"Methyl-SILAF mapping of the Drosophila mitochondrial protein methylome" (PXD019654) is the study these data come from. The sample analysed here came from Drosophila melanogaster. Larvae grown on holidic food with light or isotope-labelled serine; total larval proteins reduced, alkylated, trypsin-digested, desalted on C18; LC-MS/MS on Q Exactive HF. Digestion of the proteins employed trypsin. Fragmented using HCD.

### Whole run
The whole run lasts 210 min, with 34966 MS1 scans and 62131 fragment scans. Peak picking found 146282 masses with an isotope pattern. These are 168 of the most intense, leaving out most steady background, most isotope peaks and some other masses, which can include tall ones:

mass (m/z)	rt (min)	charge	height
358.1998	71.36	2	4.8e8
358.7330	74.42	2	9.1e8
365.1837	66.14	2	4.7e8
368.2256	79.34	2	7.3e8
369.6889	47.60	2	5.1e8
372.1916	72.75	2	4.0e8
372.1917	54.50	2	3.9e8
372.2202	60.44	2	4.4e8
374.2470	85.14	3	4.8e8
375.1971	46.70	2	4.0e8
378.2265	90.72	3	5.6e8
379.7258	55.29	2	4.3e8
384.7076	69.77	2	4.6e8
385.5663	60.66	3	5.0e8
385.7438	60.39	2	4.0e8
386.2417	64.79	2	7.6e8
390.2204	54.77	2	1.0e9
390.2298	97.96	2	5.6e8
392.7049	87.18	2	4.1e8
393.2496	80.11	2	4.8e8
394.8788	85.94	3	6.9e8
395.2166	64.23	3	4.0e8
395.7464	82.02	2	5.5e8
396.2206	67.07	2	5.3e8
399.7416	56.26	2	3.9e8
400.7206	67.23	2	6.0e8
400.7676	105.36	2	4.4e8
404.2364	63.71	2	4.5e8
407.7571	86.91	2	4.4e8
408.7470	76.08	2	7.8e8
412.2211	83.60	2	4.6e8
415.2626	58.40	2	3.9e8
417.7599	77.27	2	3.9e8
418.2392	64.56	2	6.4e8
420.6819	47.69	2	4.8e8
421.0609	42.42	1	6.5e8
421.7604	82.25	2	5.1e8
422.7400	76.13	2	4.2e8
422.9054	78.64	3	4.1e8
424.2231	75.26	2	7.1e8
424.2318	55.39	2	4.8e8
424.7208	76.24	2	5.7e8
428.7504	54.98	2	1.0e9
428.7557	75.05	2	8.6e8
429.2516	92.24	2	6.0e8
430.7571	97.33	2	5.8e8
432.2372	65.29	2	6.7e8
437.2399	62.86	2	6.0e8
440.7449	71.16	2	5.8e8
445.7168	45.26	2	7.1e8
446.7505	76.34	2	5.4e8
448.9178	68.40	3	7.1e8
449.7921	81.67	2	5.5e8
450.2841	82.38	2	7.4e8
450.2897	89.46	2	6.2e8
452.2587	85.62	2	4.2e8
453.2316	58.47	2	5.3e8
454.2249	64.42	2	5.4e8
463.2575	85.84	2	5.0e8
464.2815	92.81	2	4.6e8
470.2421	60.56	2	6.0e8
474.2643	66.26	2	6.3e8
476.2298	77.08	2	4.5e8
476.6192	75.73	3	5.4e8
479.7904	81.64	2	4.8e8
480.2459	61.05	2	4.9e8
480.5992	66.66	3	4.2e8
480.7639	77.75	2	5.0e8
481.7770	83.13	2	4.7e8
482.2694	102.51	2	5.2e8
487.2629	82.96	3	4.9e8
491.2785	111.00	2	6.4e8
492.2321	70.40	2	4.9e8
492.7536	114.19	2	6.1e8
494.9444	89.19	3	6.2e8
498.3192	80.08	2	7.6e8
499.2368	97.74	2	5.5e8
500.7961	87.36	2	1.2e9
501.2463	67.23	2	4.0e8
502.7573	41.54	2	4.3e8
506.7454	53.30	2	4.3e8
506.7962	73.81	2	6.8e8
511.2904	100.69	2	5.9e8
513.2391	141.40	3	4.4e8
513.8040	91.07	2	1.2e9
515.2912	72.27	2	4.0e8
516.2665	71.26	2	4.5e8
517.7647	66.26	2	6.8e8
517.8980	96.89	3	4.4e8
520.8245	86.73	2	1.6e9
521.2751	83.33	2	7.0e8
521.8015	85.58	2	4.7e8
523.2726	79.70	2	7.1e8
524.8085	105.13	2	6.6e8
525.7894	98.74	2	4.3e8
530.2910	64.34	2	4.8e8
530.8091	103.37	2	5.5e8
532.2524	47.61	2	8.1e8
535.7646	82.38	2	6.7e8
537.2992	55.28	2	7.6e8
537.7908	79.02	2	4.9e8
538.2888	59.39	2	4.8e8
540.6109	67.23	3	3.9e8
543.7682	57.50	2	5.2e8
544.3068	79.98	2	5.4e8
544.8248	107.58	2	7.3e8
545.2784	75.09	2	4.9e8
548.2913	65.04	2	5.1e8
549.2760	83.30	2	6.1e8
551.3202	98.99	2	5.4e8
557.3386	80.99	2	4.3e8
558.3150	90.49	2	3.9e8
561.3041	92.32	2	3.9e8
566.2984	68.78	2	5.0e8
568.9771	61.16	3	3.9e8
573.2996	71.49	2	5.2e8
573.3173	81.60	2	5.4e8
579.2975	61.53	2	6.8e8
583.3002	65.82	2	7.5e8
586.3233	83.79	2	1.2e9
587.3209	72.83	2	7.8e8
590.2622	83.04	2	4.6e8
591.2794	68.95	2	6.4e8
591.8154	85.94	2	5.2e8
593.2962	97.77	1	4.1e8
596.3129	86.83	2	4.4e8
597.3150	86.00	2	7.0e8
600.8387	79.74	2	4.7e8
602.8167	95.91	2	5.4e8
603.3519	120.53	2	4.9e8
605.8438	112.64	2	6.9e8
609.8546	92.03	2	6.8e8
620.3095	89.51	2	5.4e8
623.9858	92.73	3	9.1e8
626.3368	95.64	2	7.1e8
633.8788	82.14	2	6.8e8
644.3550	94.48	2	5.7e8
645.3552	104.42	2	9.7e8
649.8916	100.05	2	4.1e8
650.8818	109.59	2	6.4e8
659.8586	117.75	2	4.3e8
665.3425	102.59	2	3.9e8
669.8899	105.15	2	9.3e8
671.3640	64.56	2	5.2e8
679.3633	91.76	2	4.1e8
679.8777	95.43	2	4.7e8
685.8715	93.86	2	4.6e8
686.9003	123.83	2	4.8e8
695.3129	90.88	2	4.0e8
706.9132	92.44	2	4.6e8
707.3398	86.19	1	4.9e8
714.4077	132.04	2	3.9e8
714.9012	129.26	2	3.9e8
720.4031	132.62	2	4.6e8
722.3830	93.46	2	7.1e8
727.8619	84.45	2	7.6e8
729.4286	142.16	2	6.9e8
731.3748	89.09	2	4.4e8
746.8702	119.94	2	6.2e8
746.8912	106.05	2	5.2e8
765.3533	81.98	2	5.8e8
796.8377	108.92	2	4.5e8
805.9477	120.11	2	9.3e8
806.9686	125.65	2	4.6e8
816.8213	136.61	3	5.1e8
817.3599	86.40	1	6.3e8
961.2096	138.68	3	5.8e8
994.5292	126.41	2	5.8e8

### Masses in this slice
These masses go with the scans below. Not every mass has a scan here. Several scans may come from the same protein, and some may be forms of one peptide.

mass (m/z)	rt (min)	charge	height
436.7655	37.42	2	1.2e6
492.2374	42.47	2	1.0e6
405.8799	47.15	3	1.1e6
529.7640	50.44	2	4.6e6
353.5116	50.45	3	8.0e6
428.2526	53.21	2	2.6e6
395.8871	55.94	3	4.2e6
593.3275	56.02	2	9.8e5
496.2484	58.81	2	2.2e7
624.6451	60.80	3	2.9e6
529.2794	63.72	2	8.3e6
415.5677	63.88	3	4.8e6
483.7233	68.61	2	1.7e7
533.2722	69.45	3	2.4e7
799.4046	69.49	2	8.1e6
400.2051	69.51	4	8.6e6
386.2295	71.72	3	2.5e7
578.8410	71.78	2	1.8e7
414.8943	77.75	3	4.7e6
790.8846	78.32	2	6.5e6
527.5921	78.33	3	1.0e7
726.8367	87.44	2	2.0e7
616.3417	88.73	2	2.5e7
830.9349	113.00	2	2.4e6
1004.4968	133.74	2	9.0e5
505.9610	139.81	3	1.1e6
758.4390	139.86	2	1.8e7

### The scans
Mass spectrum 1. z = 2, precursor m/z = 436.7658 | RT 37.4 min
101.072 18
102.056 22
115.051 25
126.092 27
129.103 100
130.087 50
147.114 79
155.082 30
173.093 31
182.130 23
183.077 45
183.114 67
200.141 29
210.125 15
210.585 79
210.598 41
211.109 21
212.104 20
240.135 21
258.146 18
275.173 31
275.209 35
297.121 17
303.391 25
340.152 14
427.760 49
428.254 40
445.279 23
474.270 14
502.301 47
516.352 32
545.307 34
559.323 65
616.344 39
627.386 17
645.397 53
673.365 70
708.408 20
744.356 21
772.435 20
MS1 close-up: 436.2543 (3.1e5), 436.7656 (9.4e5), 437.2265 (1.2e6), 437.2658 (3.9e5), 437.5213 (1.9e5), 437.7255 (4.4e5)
Fragment annotation: 147.114 [y1 +K] | 275.209 [y2 +K] | 516.352 [y4 +LQ] | 645.397 [y5 +E] | 129.103 [y1-H2O] | 130.087 [y1-NH3] | 627.386 [y5-H2O] | 210.125 [b2-H2O] | 211.109 [b2-NH3] | 340.152 [b3-NH3] | 708.408 [b6-H2O] | 101.072 [a1] | 200.141 [a2] | 427.760 [parent-H2O²⁺] | 428.254 [parent-NH3²⁺] | 102.056 [imm. E]
Likeliest peptide: QVELQKK
Match probability: 95%
From: V-type proton ATPase subunit E (Vha26, P54611)
Further peaks fit a co-eluting peptide: EAGGGGGLGAK/2 at m/z 437.23, with 275.173 [y3] | 445.279 [y5] | 502.301 [y6] | 559.323 [y7] | 616.344 [y8] | 673.365 [y9]

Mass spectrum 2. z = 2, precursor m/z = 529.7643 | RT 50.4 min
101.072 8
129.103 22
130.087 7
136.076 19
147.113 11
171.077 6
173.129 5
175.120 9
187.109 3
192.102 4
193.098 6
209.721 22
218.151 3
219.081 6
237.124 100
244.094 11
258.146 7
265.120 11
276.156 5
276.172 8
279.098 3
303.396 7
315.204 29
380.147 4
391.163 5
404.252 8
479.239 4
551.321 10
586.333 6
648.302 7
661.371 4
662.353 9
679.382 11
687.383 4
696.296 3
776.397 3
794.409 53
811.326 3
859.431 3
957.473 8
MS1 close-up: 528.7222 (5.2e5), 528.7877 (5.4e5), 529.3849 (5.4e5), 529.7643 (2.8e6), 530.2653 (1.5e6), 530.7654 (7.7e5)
Fragment annotation: 147.113 [y1 +K] | 276.156 [y2 +E] | 404.252 [y3 +K] | 551.321 [y4 +F] | 679.382 [y5 +Q] | 794.409 [y6 +D] | 957.473 [y7 +Y] | 479.239 [y7²⁺] | 265.120 [b2 +TY] | 380.147 [b3 +D] | 129.103 [y1-H2O] | 130.087 [y1-NH3] | 258.146 [y2-H2O] | 661.371 [y5-H2O] | 662.353 [y5-NH3] | 776.397 [y6-H2O] | 237.124 [a2] | 244.094 [internal DQ] | 276.172 [internal FK] | 279.098 [internal YD] | 391.163 [internal DQF] | 101.072 [imm. Q] | 136.076 [imm. Y]
Likeliest peptide: TYDQFKEK
Match probability: 99%
From: GH09380p1 (Dmel\CG42376, B7Z107)

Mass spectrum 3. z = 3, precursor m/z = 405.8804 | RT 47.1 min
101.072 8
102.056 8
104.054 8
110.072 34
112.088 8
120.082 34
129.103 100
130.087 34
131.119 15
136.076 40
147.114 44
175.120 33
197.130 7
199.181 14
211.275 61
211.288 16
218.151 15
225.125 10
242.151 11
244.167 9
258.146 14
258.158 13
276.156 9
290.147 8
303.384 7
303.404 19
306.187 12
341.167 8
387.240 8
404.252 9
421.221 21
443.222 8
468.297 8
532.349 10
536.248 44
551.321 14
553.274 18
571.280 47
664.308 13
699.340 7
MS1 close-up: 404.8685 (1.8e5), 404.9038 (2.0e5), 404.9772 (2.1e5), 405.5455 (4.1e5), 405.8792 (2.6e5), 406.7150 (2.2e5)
Fragment annotation: 147.114 [y1 +K] | 276.156 [y2 +E] | 404.252 [y3 +K] | 551.321 [y4 +F] | 258.158 [b2 +RT] | 421.221 [b3 +Y] | 536.248 [b4 +D] | 664.308 [b5 +Q] | 129.103 [y1-H2O] | 130.087 [y1-NH3] | 258.146 [y2-H2O] | 101.072 [imm. Q] | 102.056 [imm. E] | 112.088 [imm. R-NH3] | 120.082 [imm. F] | 136.076 [imm. Y]
Likeliest peptide: RTYDQFKEK at M+1
Match probability: 99%
From: GH09380p1 (Dmel\CG42376, B7Z107)

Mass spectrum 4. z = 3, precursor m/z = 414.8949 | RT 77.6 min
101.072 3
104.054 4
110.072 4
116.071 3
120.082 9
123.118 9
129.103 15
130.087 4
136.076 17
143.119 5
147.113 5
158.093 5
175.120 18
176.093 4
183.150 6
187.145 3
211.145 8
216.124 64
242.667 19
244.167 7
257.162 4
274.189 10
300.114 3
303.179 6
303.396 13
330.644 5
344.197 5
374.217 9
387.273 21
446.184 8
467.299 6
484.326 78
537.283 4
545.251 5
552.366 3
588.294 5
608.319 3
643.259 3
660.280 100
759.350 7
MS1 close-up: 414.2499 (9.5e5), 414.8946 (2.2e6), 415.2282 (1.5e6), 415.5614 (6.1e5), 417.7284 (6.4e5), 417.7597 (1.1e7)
Fragment annotation: 175.120 [y1 +R] | 274.189 [y2 +V] | 387.273 [y3 +L] | 484.326 [y4 +P] | 242.667 [y4²⁺] | 446.184 [b3 +C[+57.0215]RE] | 545.251 [b4 +V] | 660.280 [b5 +D] | 330.644 [b5²⁺] | 759.350 [b6 +V] | 158.093 [y1-NH3] | 257.162 [y2-NH3] | 467.299 [y4-NH3] | 300.114 [b2-NH3] | 643.259 [b5-NH3] | 183.150 [internal PL-CO] | 211.145 [internal PL]
Likeliest peptide: C[+57.0215]REVDVPLVR
Match probability: 99%
From: V-type proton ATPase subunit E (Vha26, P54611)

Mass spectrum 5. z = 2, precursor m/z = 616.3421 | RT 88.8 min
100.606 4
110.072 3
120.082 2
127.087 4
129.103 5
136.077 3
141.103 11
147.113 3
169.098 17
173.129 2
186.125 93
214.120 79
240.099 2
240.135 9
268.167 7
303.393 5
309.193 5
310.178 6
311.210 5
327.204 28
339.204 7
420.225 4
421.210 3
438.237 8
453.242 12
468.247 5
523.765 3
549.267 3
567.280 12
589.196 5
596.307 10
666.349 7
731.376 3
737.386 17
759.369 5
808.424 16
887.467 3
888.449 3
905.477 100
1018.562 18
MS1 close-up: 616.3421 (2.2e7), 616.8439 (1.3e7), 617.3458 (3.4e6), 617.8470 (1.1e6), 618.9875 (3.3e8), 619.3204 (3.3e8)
Fragment annotation: 147.113 [y1 +K] | 310.178 [y2 +Y] | 438.237 [y3 +Q] | 567.280 [y4 +E] | 666.349 [y5 +V] | 737.386 [y6 +A] | 808.424 [y7 +A] | 905.477 [y8 +P] | 453.242 [y8²⁺] | 1018.562 [y9 +L] | 214.120 [b2 +NV] | 327.204 [b3 +L] | 129.103 [y1-H2O] | 420.225 [y3-H2O] | 421.210 [y3-NH3] | 549.267 [y4-H2O] | 887.467 [y8-H2O] | 888.449 [y8-NH3] | 309.193 [b3-H2O] | 186.125 [a2] | 141.103 [internal PA-CO] | 169.098 [internal PA] | 240.135 [internal PAA] | 339.204 [internal PAAV] | 468.247 [internal PAAVE] | 596.307 [internal PAAVEQ] | 136.077 [imm. Y]
Likeliest peptide: NVLPAAVEQYK
Match probability: 99%
From: V-type proton ATPase subunit E (Vha26, P54611)

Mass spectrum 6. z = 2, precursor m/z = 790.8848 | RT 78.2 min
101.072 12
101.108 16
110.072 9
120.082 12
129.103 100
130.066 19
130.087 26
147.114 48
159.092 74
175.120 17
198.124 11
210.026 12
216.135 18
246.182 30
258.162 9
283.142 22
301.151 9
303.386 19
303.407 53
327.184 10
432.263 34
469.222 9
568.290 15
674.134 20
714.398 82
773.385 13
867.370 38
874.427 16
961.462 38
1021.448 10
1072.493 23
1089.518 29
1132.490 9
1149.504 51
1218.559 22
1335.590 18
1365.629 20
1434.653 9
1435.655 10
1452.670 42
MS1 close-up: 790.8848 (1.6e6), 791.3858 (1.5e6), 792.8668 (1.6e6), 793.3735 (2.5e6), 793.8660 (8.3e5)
Fragment annotation: 147.114 [y1 +K] | 246.182 [y2 +V] | 432.263 [y3 +W] | 714.398 [y6 +PGQ] | 874.427 [y7 +C[+57.0215]] | 961.462 [y8 +S] | 1089.518 [y9 +Q] | 1218.559 [y10 +E] | 1365.629 [y11 +F] | 1452.670 [y12 +S] | 216.135 [b2 +KS] | 867.370 [b7] | 1021.448 [b9 +PG] | 1149.504 [b10 +Q] | 1335.590 [b11 +W] | 1434.653 [b12 +V] | 129.103 [y1-H2O] | 130.087 [y1-NH3] | 1072.493 [y9-NH3] | 198.124 [b2-H2O] | 1132.490 [b10-NH3] | 101.108 [a1] | 283.142 [internal PGQ] | 469.222 [internal PGQW] | 568.290 [internal PGQWV] | 101.072 [imm. Q] | 120.082 [imm. F] | 159.092 [imm. W] | 1435.655 [b12 iso1]
Likeliest peptide: KSFEQSC[+57.0215]PGQWVK
Match probability: 99%
From: GH09380p1 (Dmel\CG42376, B7Z107)

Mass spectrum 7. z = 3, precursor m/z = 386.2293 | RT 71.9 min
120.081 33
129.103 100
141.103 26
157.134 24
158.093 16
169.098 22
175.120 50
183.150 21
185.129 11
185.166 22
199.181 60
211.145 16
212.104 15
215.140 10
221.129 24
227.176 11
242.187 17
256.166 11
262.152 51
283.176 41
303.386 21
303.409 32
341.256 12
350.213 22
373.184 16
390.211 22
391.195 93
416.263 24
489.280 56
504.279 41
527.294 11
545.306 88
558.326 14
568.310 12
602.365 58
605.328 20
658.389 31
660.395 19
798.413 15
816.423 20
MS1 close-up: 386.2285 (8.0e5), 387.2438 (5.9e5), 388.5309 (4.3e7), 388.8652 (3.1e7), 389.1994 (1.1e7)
Fragment annotation: 175.120 [y1 +R] | 262.152 [y2 +S] | 391.195 [y3 +E] | 504.279 [y4 +L] | 605.328 [y5 +T] | 816.423 [y7 +PN] | 242.187 [b2 +IK] | 341.256 [b3 +V] | 158.093 [y1-NH3] | 373.184 [y3-H2O] | 798.413 [y7-H2O] | 211.145 [b4-NH3²⁺]
Likeliest peptide: IKVPNTLESR
Match probability: 99%
From: V-type proton ATPase subunit E (Vha26, P54611)

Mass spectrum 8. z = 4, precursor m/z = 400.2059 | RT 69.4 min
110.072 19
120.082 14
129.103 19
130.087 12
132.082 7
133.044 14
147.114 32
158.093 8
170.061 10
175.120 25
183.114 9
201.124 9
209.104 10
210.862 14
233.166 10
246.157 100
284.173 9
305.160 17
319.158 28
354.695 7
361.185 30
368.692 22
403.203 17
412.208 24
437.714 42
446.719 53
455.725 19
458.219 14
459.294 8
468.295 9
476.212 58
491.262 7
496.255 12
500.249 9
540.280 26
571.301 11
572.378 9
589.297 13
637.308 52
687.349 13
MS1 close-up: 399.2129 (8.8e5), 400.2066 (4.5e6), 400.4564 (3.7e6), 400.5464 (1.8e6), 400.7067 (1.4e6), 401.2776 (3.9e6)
Fragment annotation: 175.120 [y1 +R] | 246.157 [y2 +A] | 361.185 [y3 +D] | 476.212 [y4 +D] | 589.297 [y5 +L] | 500.249 [b4] | 637.308 [b5 +H] | 319.158 [b5²⁺] | 368.692 [b6²⁺ +V] | 412.208 [b7²⁺ +S] | 455.725 [b8²⁺ +S] | 158.093 [y1-NH3] | 403.203 [b7-H2O²⁺] | 446.719 [b8-H2O²⁺] | 496.255 [b9-H2O²⁺] | 110.072 [imm. H]
Likeliest peptide: VREDHVSSVLDDAR
Match probability: 99%
From: V-type proton ATPase subunit E (Vha26, P54611)

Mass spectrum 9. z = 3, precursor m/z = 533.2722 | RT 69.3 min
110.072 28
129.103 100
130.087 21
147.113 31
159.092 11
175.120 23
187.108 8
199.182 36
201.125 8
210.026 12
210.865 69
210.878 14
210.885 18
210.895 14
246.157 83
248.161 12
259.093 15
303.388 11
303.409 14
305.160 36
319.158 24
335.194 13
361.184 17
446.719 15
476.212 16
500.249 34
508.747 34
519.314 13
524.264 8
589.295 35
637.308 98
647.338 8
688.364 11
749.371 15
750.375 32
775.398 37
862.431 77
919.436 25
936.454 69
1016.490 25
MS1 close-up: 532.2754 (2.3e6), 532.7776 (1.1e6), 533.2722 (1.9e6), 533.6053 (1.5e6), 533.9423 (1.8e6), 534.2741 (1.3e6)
Same neutral mass as scan 8, at another charge and at about the same time. The peaks in common include that scan's b4, b5, b5²⁺, y1, y2, y3, y4 and y5.
Fragment annotation: 175.120 [y1 +R] | 246.157 [y2 +A] | 361.184 [y3 +D] | 476.212 [y4 +D] | 589.295 [y5 +L] | 688.364 [y6 +V] | 775.398 [y7 +S] | 862.431 [y8 +S] | 500.249 [b4] | 637.308 [b5 +H] | 319.158 [b5²⁺] | 446.719 [b8-H2O²⁺] | 187.108 [internal VS] | 110.072 [imm. H]
Likeliest peptide: VREDHVSSVLDDAR
Match probability: 99%
From: V-type proton ATPase subunit E (Vha26, P54611)

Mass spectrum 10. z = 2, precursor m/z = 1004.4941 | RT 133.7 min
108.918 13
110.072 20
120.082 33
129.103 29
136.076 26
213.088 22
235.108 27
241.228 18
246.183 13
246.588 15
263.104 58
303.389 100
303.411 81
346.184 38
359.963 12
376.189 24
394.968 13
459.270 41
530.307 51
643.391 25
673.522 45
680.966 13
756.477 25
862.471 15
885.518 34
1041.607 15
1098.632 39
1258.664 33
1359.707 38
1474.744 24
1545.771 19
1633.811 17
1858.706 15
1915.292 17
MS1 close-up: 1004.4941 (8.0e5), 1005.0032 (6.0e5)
Fragment annotation: 346.184 [y3 +NGR] | 459.270 [y4 +L] | 530.307 [y5 +A] | 643.391 [y6 +L] | 756.477 [y7 +L] | 885.518 [y8 +E] | 1041.607 [y10 +GV] | 1098.632 [y11 +G] | 1258.664 [y12 +C[+57.0215]] | 1359.707 [y13 +T] | 1474.744 [y14 +D] | 1545.771 [y15 +A] | 263.104 [b2 +DF] | 376.189 [b3 +L] | 235.108 [a2] | 120.082 [imm. F]
Likeliest peptide: DFLSADTC[+57.0215]GGVELLALNGR
Match probability: 99%
From: V-type proton ATPase subunit E (Vha26, P54611)

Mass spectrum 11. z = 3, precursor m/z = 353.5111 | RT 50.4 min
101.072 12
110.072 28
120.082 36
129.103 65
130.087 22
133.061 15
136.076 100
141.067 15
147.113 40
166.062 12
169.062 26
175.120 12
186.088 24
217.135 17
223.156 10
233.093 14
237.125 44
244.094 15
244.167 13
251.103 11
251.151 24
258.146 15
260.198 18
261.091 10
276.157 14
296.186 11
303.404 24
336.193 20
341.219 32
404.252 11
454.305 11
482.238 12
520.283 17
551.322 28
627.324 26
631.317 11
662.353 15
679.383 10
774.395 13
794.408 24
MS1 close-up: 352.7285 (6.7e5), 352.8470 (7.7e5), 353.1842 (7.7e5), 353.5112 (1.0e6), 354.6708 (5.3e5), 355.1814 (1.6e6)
Same neutral mass as scan 2, in a different charge state and at about the same time. Recurring here: that scan's y1, y2, y3, y4, y5 and y6.
Fragment annotation: 147.113 [y1 +K] | 276.157 [y2 +E] | 404.252 [y3 +K] | 551.322 [y4 +F] | 679.383 [y5 +Q] | 794.408 [y6 +D] | 129.103 [y1-H2O] | 130.087 [y1-NH3] | 258.146 [y2-H2O] | 662.353 [y5-NH3] | 237.125 [a2] | 244.094 [internal DQ] | 101.072 [imm. Q] | 120.082 [imm. F] | 136.076 [imm. Y]
Likeliest peptide: TYDQFKEK
Match probability: 99%
From: GH09380p1 (Dmel\CG42376, B7Z107)

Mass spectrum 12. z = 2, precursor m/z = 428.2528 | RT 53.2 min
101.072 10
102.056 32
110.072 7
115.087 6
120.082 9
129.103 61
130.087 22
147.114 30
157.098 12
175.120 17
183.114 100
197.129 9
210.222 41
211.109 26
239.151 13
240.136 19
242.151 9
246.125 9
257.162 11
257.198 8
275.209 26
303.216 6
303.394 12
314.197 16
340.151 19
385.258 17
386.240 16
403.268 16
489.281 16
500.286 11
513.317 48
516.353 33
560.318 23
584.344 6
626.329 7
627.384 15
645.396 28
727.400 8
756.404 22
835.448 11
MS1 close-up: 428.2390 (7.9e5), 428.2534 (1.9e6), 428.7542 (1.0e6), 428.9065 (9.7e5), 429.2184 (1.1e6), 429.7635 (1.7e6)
Relative to scan 1, this peptide measures about 17.03 Da lighter. The peaks in common include that scan's y1, y2, y4 and y5.
Fragment annotation: 147.114 [y1 +K] | 275.209 [y2 +K] | 403.268 [y3 +Q] | 516.353 [y4 +L] | 645.396 [y5 +E] | 211.109 [b2 +[-17.0265]-QV] | 340.151 [b3 +E] | 129.103 [y1-H2O] | 130.087 [y1-NH3] | 257.198 [y2-H2O] | 385.258 [y3-H2O] | 386.240 [y3-NH3] | 627.384 [y5-H2O] | 314.197 [y5-H2O²⁺] | 183.114 [a2] | 242.151 [internal LQ] | 257.162 [internal QK] | 101.072 [imm. Q] | 102.056 [imm. E]
Likeliest peptide: [-17.0265]-QVELQKK
Match probability: 99%
From: V-type proton ATPase subunit E (Vha26, P54611)

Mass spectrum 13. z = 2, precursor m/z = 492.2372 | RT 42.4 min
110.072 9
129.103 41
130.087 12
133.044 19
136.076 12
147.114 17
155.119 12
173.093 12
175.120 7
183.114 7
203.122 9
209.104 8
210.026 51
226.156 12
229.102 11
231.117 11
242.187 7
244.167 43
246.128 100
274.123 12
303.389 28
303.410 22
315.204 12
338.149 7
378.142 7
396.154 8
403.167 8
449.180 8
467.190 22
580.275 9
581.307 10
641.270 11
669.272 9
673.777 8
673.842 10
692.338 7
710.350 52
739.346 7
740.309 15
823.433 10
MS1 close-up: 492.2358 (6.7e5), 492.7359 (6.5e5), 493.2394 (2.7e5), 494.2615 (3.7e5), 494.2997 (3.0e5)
Fragment annotation: 147.114 [y1 +K] | 244.167 [y2 +P] | 315.204 [y3 +A] | 581.307 [y5 +EH] | 710.350 [y6 +E] | 823.433 [y7 +L] | 274.123 [b2 +C[+57.0215]L] | 403.167 [b3 +E] | 669.272 [b5 +EH] | 740.309 [b6 +A] | 129.103 [y1-H2O] | 130.087 [y1-NH3] | 226.156 [y2-H2O] | 692.338 [y6-H2O] | 133.044 [a1] | 246.128 [a2] | 641.270 [a5] | 209.104 [internal HA] | 338.149 [internal EHA] | 378.142 [internal EEH-H2O] | 396.154 [internal EEH] | 467.190 [internal EEHA] | 110.072 [imm. H]
Likeliest peptide: C[+57.0215]LEEHAPK
Match probability: 99%
From: GH09380p1 (Dmel\CG42376, B7Z107)

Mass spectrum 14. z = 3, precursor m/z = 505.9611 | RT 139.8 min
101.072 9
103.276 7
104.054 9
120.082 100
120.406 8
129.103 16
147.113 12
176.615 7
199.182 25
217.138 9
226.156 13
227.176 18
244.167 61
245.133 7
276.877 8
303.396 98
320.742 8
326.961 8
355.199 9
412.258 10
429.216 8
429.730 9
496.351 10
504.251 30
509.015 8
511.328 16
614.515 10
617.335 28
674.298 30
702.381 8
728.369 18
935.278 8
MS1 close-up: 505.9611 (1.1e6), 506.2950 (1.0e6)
Fragment annotation: 147.113 [y1 +K] | 244.167 [y2 +P] | 504.251 [y4 +ME] | 617.335 [y5 +I] | 227.176 [b2 +LI] | 511.328 [b5 +VQG] | 129.103 [y1-H2O] | 226.156 [y2-H2O] | 355.199 [y3-H2O] | 728.369 [y6-NH3] | 199.182 [a2] | 217.138 [internal IM-CO] | 245.133 [internal IM] | 101.072 [imm. Q] | 104.054 [imm. M] | 120.082 [imm. F]
Likeliest peptide: LIVQGLFQIMEPK
Match probability: 99%
From: V-type proton ATPase subunit E (Vha26, P54611)

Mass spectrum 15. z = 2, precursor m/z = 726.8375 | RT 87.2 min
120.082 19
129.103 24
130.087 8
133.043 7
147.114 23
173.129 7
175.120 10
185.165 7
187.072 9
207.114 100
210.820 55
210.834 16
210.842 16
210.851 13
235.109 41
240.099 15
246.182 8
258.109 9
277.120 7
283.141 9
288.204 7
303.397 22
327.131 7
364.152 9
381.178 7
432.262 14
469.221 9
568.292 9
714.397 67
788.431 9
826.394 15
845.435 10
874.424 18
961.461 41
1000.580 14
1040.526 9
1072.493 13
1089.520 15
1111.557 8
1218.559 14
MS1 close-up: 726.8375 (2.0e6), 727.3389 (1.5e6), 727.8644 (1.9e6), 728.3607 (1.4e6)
Relative to scan 6, the neutral mass is about 128.09 Da lighter. Shared peaks include that scan's y1, y2, y3, y6, y7, y8, y9 and y10.
Fragment annotation: 147.114 [y1 +K] | 246.182 [y2 +V] | 432.262 [y3 +W] | 714.397 [y6 +PGQ] | 874.424 [y7 +C[+57.0215]] | 961.461 [y8 +S] | 1089.520 [y9 +Q] | 1218.559 [y10 +E] | 235.109 [b2 +SF] | 364.152 [b3 +E] | 129.103 [y1-H2O] | 130.087 [y1-NH3] | 1072.493 [y9-NH3] | 207.114 [a2] | 240.099 [internal EQ-H2O] | 258.109 [internal EQ] | 277.120 [internal FE] | 283.141 [internal PGQ] | 469.221 [internal PGQW] | 568.292 [internal PGQWV] | 120.082 [imm. F] | 133.043 [imm. C(cam)]
Likeliest peptide: SFEQSC[+57.0215]PGQWVK
Match probability: 99%
From: GH09380p1 (Dmel\CG42376, B7Z107)

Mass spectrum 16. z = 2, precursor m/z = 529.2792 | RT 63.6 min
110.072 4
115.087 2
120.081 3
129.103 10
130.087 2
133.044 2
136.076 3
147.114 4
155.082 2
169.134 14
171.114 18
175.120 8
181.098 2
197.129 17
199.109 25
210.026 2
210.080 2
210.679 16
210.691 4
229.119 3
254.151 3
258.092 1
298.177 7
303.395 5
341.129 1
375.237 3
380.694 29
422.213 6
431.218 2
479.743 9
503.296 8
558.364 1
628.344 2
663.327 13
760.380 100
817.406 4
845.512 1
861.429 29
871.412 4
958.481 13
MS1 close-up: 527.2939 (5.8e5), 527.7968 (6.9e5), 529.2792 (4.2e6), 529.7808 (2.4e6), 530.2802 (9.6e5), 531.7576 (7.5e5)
Fragment annotation: 175.120 [y1 +R] | 375.237 [y3 +SL] | 503.296 [y4 +Q] | 663.327 [y5 +C[+57.0215]] | 760.380 [y6 +P] | 380.694 [y6²⁺] | 861.429 [y7 +T] | 431.218 [y7²⁺] | 958.481 [y8 +P] | 479.743 [y8²⁺] | 197.129 [b2 +VP] | 298.177 [b3 +T] | 422.213 [y7-H2O²⁺] | 169.134 [a2] | 171.114 [internal PT-CO] | 181.098 [internal PT-H2O] | 199.109 [internal PT] | 258.092 [internal PC[+57.0215]] | 133.044 [imm. C(cam)]
Likeliest peptide: VPTPC[+57.0215]QSLR
Match probability: 99%
From: GH09380p1 (Dmel\CG42376, B7Z107)

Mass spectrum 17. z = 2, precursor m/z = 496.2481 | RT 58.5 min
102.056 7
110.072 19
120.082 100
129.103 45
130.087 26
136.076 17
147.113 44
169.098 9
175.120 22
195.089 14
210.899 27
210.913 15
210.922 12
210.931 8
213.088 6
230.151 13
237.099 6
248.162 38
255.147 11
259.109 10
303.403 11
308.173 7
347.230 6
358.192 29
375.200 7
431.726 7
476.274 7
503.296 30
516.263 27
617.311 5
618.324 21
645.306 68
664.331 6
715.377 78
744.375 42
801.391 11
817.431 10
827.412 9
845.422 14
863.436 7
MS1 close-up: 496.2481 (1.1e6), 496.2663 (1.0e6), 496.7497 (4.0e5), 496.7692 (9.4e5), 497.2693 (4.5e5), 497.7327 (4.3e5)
Fragment annotation: 175.120 [y1 +R] | 375.200 [y3 +AE] | 503.296 [y4 +K] | 618.324 [y5 +D] | 715.377 [y6 +P] | 358.192 [y6²⁺] | 431.726 [y7²⁺ +F] | 845.422 [y7-NH3] | 259.109 [b2-H2O] | 102.056 [a1] | 120.082 [imm. F]
Likeliest peptide: [+42.0106]-SFPDKAER
Match probability: 99%
From: GH09380p1 (Dmel\CG42376, B7Z107)

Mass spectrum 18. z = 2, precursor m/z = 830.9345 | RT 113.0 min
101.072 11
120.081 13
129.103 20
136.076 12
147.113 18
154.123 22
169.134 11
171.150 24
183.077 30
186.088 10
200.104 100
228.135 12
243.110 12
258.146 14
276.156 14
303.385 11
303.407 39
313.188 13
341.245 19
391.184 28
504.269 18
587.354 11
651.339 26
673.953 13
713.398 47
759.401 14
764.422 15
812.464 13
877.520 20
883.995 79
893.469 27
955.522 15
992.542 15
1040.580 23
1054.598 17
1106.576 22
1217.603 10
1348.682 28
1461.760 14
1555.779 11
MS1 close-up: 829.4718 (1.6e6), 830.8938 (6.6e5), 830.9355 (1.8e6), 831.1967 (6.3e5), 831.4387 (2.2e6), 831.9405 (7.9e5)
Fragment annotation: 147.113 [y1 +K] | 276.156 [y2 +E] | 391.184 [y3 +D] | 504.269 [y4 +I] | 651.339 [y5 +F] | 764.422 [y6 +L] | 893.469 [y7 +E] | 992.542 [y8 +V] | 1106.576 [y9 +N] | 1348.682 [y11 +NQ] | 1461.760 [y12 +I] | 200.104 [b2 +AQ] | 313.188 [b3 +I] | 129.103 [y1-H2O] | 258.146 [y2-H2O] | 1217.603 [y10-NH3] | 183.077 [b2-NH3] | 228.135 [internal IN] | 243.110 [internal NQ] | 101.072 [imm. Q] | 120.081 [imm. F]
Likeliest peptide: AQINQNVELFIDEK
Match probability: 99%
From: V-type proton ATPase subunit E (Vha26, P54611)

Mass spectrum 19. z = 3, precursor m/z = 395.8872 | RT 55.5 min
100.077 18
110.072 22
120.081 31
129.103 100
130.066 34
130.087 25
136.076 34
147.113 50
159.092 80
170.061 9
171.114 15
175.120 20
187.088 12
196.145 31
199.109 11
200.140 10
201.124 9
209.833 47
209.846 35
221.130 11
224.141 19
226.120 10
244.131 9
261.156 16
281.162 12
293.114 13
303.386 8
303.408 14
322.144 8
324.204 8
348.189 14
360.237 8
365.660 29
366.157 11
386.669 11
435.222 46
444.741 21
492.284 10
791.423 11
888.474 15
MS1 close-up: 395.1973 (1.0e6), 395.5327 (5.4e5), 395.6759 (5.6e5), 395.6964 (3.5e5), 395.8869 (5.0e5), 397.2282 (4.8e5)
Compared with scan 16, this peptide measures about 128.10 Da heavier. Moved by the same mass, divided by the ion's charge: scan 16's y5 to 791.423 (y6 here), y6 to 888.474 (y7 here), y6²⁺ to 444.741 (y7²⁺ here).
Fragment annotation: 147.113 [y1 +K] | 791.423 [y6] | 888.474 [y7 +P] | 444.741 [y7²⁺] | 129.103 [y1-H2O] | 130.087 [y1-NH3] | 200.140 [y3-NH3²⁺]
Likeliest peptide: VPTPC[+57.0215]QSLRK
Match probability: 90%
From: GH09380p1 (Dmel\CG42376, B7Z107)

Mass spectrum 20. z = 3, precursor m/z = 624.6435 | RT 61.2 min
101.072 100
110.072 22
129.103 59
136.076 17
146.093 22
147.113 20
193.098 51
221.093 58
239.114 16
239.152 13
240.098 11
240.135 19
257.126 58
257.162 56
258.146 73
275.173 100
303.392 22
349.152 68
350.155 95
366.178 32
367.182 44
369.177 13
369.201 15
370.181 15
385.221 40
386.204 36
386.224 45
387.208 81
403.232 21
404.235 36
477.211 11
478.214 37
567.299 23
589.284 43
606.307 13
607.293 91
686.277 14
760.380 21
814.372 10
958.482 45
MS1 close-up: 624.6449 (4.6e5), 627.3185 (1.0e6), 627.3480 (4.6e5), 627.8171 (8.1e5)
Fragment annotation: 760.380 [y6] | 958.482 [y8 +PT] | 686.277 [b7] | 814.372 [b8 +K] | 101.072 [imm. Q] | 110.072 [imm. H]
Likeliest peptide: HSSTSGEKVPTPC[+57.0215]QSLR at M+1
Match probability: 80%
From: GH09380p1 (Dmel\CG42376, B7Z107), if the peptide is right

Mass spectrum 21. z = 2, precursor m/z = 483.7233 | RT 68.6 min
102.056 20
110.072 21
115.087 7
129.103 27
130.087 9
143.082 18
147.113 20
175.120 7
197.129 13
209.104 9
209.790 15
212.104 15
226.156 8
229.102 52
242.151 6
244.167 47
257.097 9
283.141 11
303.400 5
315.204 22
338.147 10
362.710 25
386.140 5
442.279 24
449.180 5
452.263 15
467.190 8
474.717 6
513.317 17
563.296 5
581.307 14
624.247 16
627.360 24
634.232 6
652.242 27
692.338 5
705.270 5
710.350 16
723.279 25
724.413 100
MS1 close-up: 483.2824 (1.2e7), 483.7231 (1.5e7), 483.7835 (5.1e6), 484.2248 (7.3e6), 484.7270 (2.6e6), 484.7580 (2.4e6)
Against scan 13, the neutral mass is about 17.03 Da lighter. The peaks in common include scan 13's y1, y2, y3, y5 and y6. Moved by the same mass: scan 13's b2 to 257.097, b3 to 386.140, b5 to 652.242, b6 to 723.279.
Fragment annotation: 147.113 [y1 +K] | 244.167 [y2 +P] | 315.204 [y3 +A] | 452.263 [y4 +H] | 581.307 [y5 +E] | 710.350 [y6 +E] | 257.097 [b2 +C[+39.9949]L] | 386.140 [b3 +E] | 652.242 [b5 +EH] | 723.279 [b6 +A] | 129.103 [y1-H2O] | 130.087 [y1-NH3] | 226.156 [y2-H2O] | 563.296 [y5-H2O] | 692.338 [y6-H2O] | 634.232 [b5-H2O] | 705.270 [b6-H2O] | 229.102 [a2] | 624.247 [a5] | 474.717 [parent-H2O²⁺] | 209.104 [internal HA] | 338.147 [internal EHA] | 467.190 [internal EEHA] | 102.056 [imm. E] | 110.072 [imm. H]
Likeliest peptide: C[+39.9949]LEEHAPK
Match probability: 75%
From: GH09380p1 (Dmel\CG42376, B7Z107), if the peptide is right

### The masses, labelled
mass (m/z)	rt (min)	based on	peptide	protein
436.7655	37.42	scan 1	QVELQKK	Vha26
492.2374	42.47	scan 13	C[+57.0215]LEEHAPK	GH09380p1 (B7Z107)
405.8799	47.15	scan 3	RTYDQFKEK at M+1	GH09380p1 (B7Z107)
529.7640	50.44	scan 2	TYDQFKEK	GH09380p1 (B7Z107)
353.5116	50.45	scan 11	TYDQFKEK	GH09380p1 (B7Z107)
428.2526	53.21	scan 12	[-17.0265]-QVELQKK	Vha26
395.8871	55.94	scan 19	VPTPC[+57.0215]QSLRK	GH09380p1 (B7Z107)
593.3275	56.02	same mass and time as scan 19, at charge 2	VPTPC[+57.0215]QSLRK	GH09380p1 (B7Z107)
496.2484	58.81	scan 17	[+42.0106]-SFPDKAER	GH09380p1 (B7Z107)
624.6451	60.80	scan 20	HSSTSGEKVPTPC[+57.0215]QSLR at M+1 (uncertain)	GH09380p1 (B7Z107), if the peptide is right
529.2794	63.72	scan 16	VPTPC[+57.0215]QSLR	GH09380p1 (B7Z107)
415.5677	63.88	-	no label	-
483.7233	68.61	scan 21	C[+39.9949]LEEHAPK (uncertain)	GH09380p1 (B7Z107), if the peptide is right
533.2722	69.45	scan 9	VREDHVSSVLDDAR	Vha26
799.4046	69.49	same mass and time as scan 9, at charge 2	VREDHVSSVLDDAR	Vha26
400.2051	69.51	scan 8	VREDHVSSVLDDAR	Vha26
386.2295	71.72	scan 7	IKVPNTLESR	Vha26
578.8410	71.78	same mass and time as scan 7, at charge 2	IKVPNTLESR	Vha26
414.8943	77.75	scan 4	C[+57.0215]REVDVPLVR	Vha26
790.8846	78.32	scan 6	KSFEQSC[+57.0215]PGQWVK	GH09380p1 (B7Z107)
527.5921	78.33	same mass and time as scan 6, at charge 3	KSFEQSC[+57.0215]PGQWVK	GH09380p1 (B7Z107)
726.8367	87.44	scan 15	SFEQSC[+57.0215]PGQWVK	GH09380p1 (B7Z107)
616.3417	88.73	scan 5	NVLPAAVEQYK	Vha26
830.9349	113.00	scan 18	AQINQNVELFIDEK	Vha26
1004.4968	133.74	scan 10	DFLSADTC[+57.0215]GGVELLALNGR	Vha26
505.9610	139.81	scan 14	LIVQGLFQIMEPK	Vha26
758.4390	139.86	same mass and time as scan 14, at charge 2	LIVQGLFQIMEPK	Vha26

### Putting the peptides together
- Scans 1, 4, 5, 7, 8, 9, 10, 12, 14 and 18: 8 peptides of V-type proton ATPase subunit E (Vha26, P54611). These scans cover residues 63-69, 86-99, 119-131 and 136-199 of its 226 residues.
- Scans 2, 3, 6, 11, 13, 15, 16, 17 and 19: 8 peptides of GH09380p1 (Dmel\CG42376, B7Z107). These scans cover residues 2-9, 22-29, 38-59 and 65-73 of its 92 residues. Scans 20 and 21 may belong here too.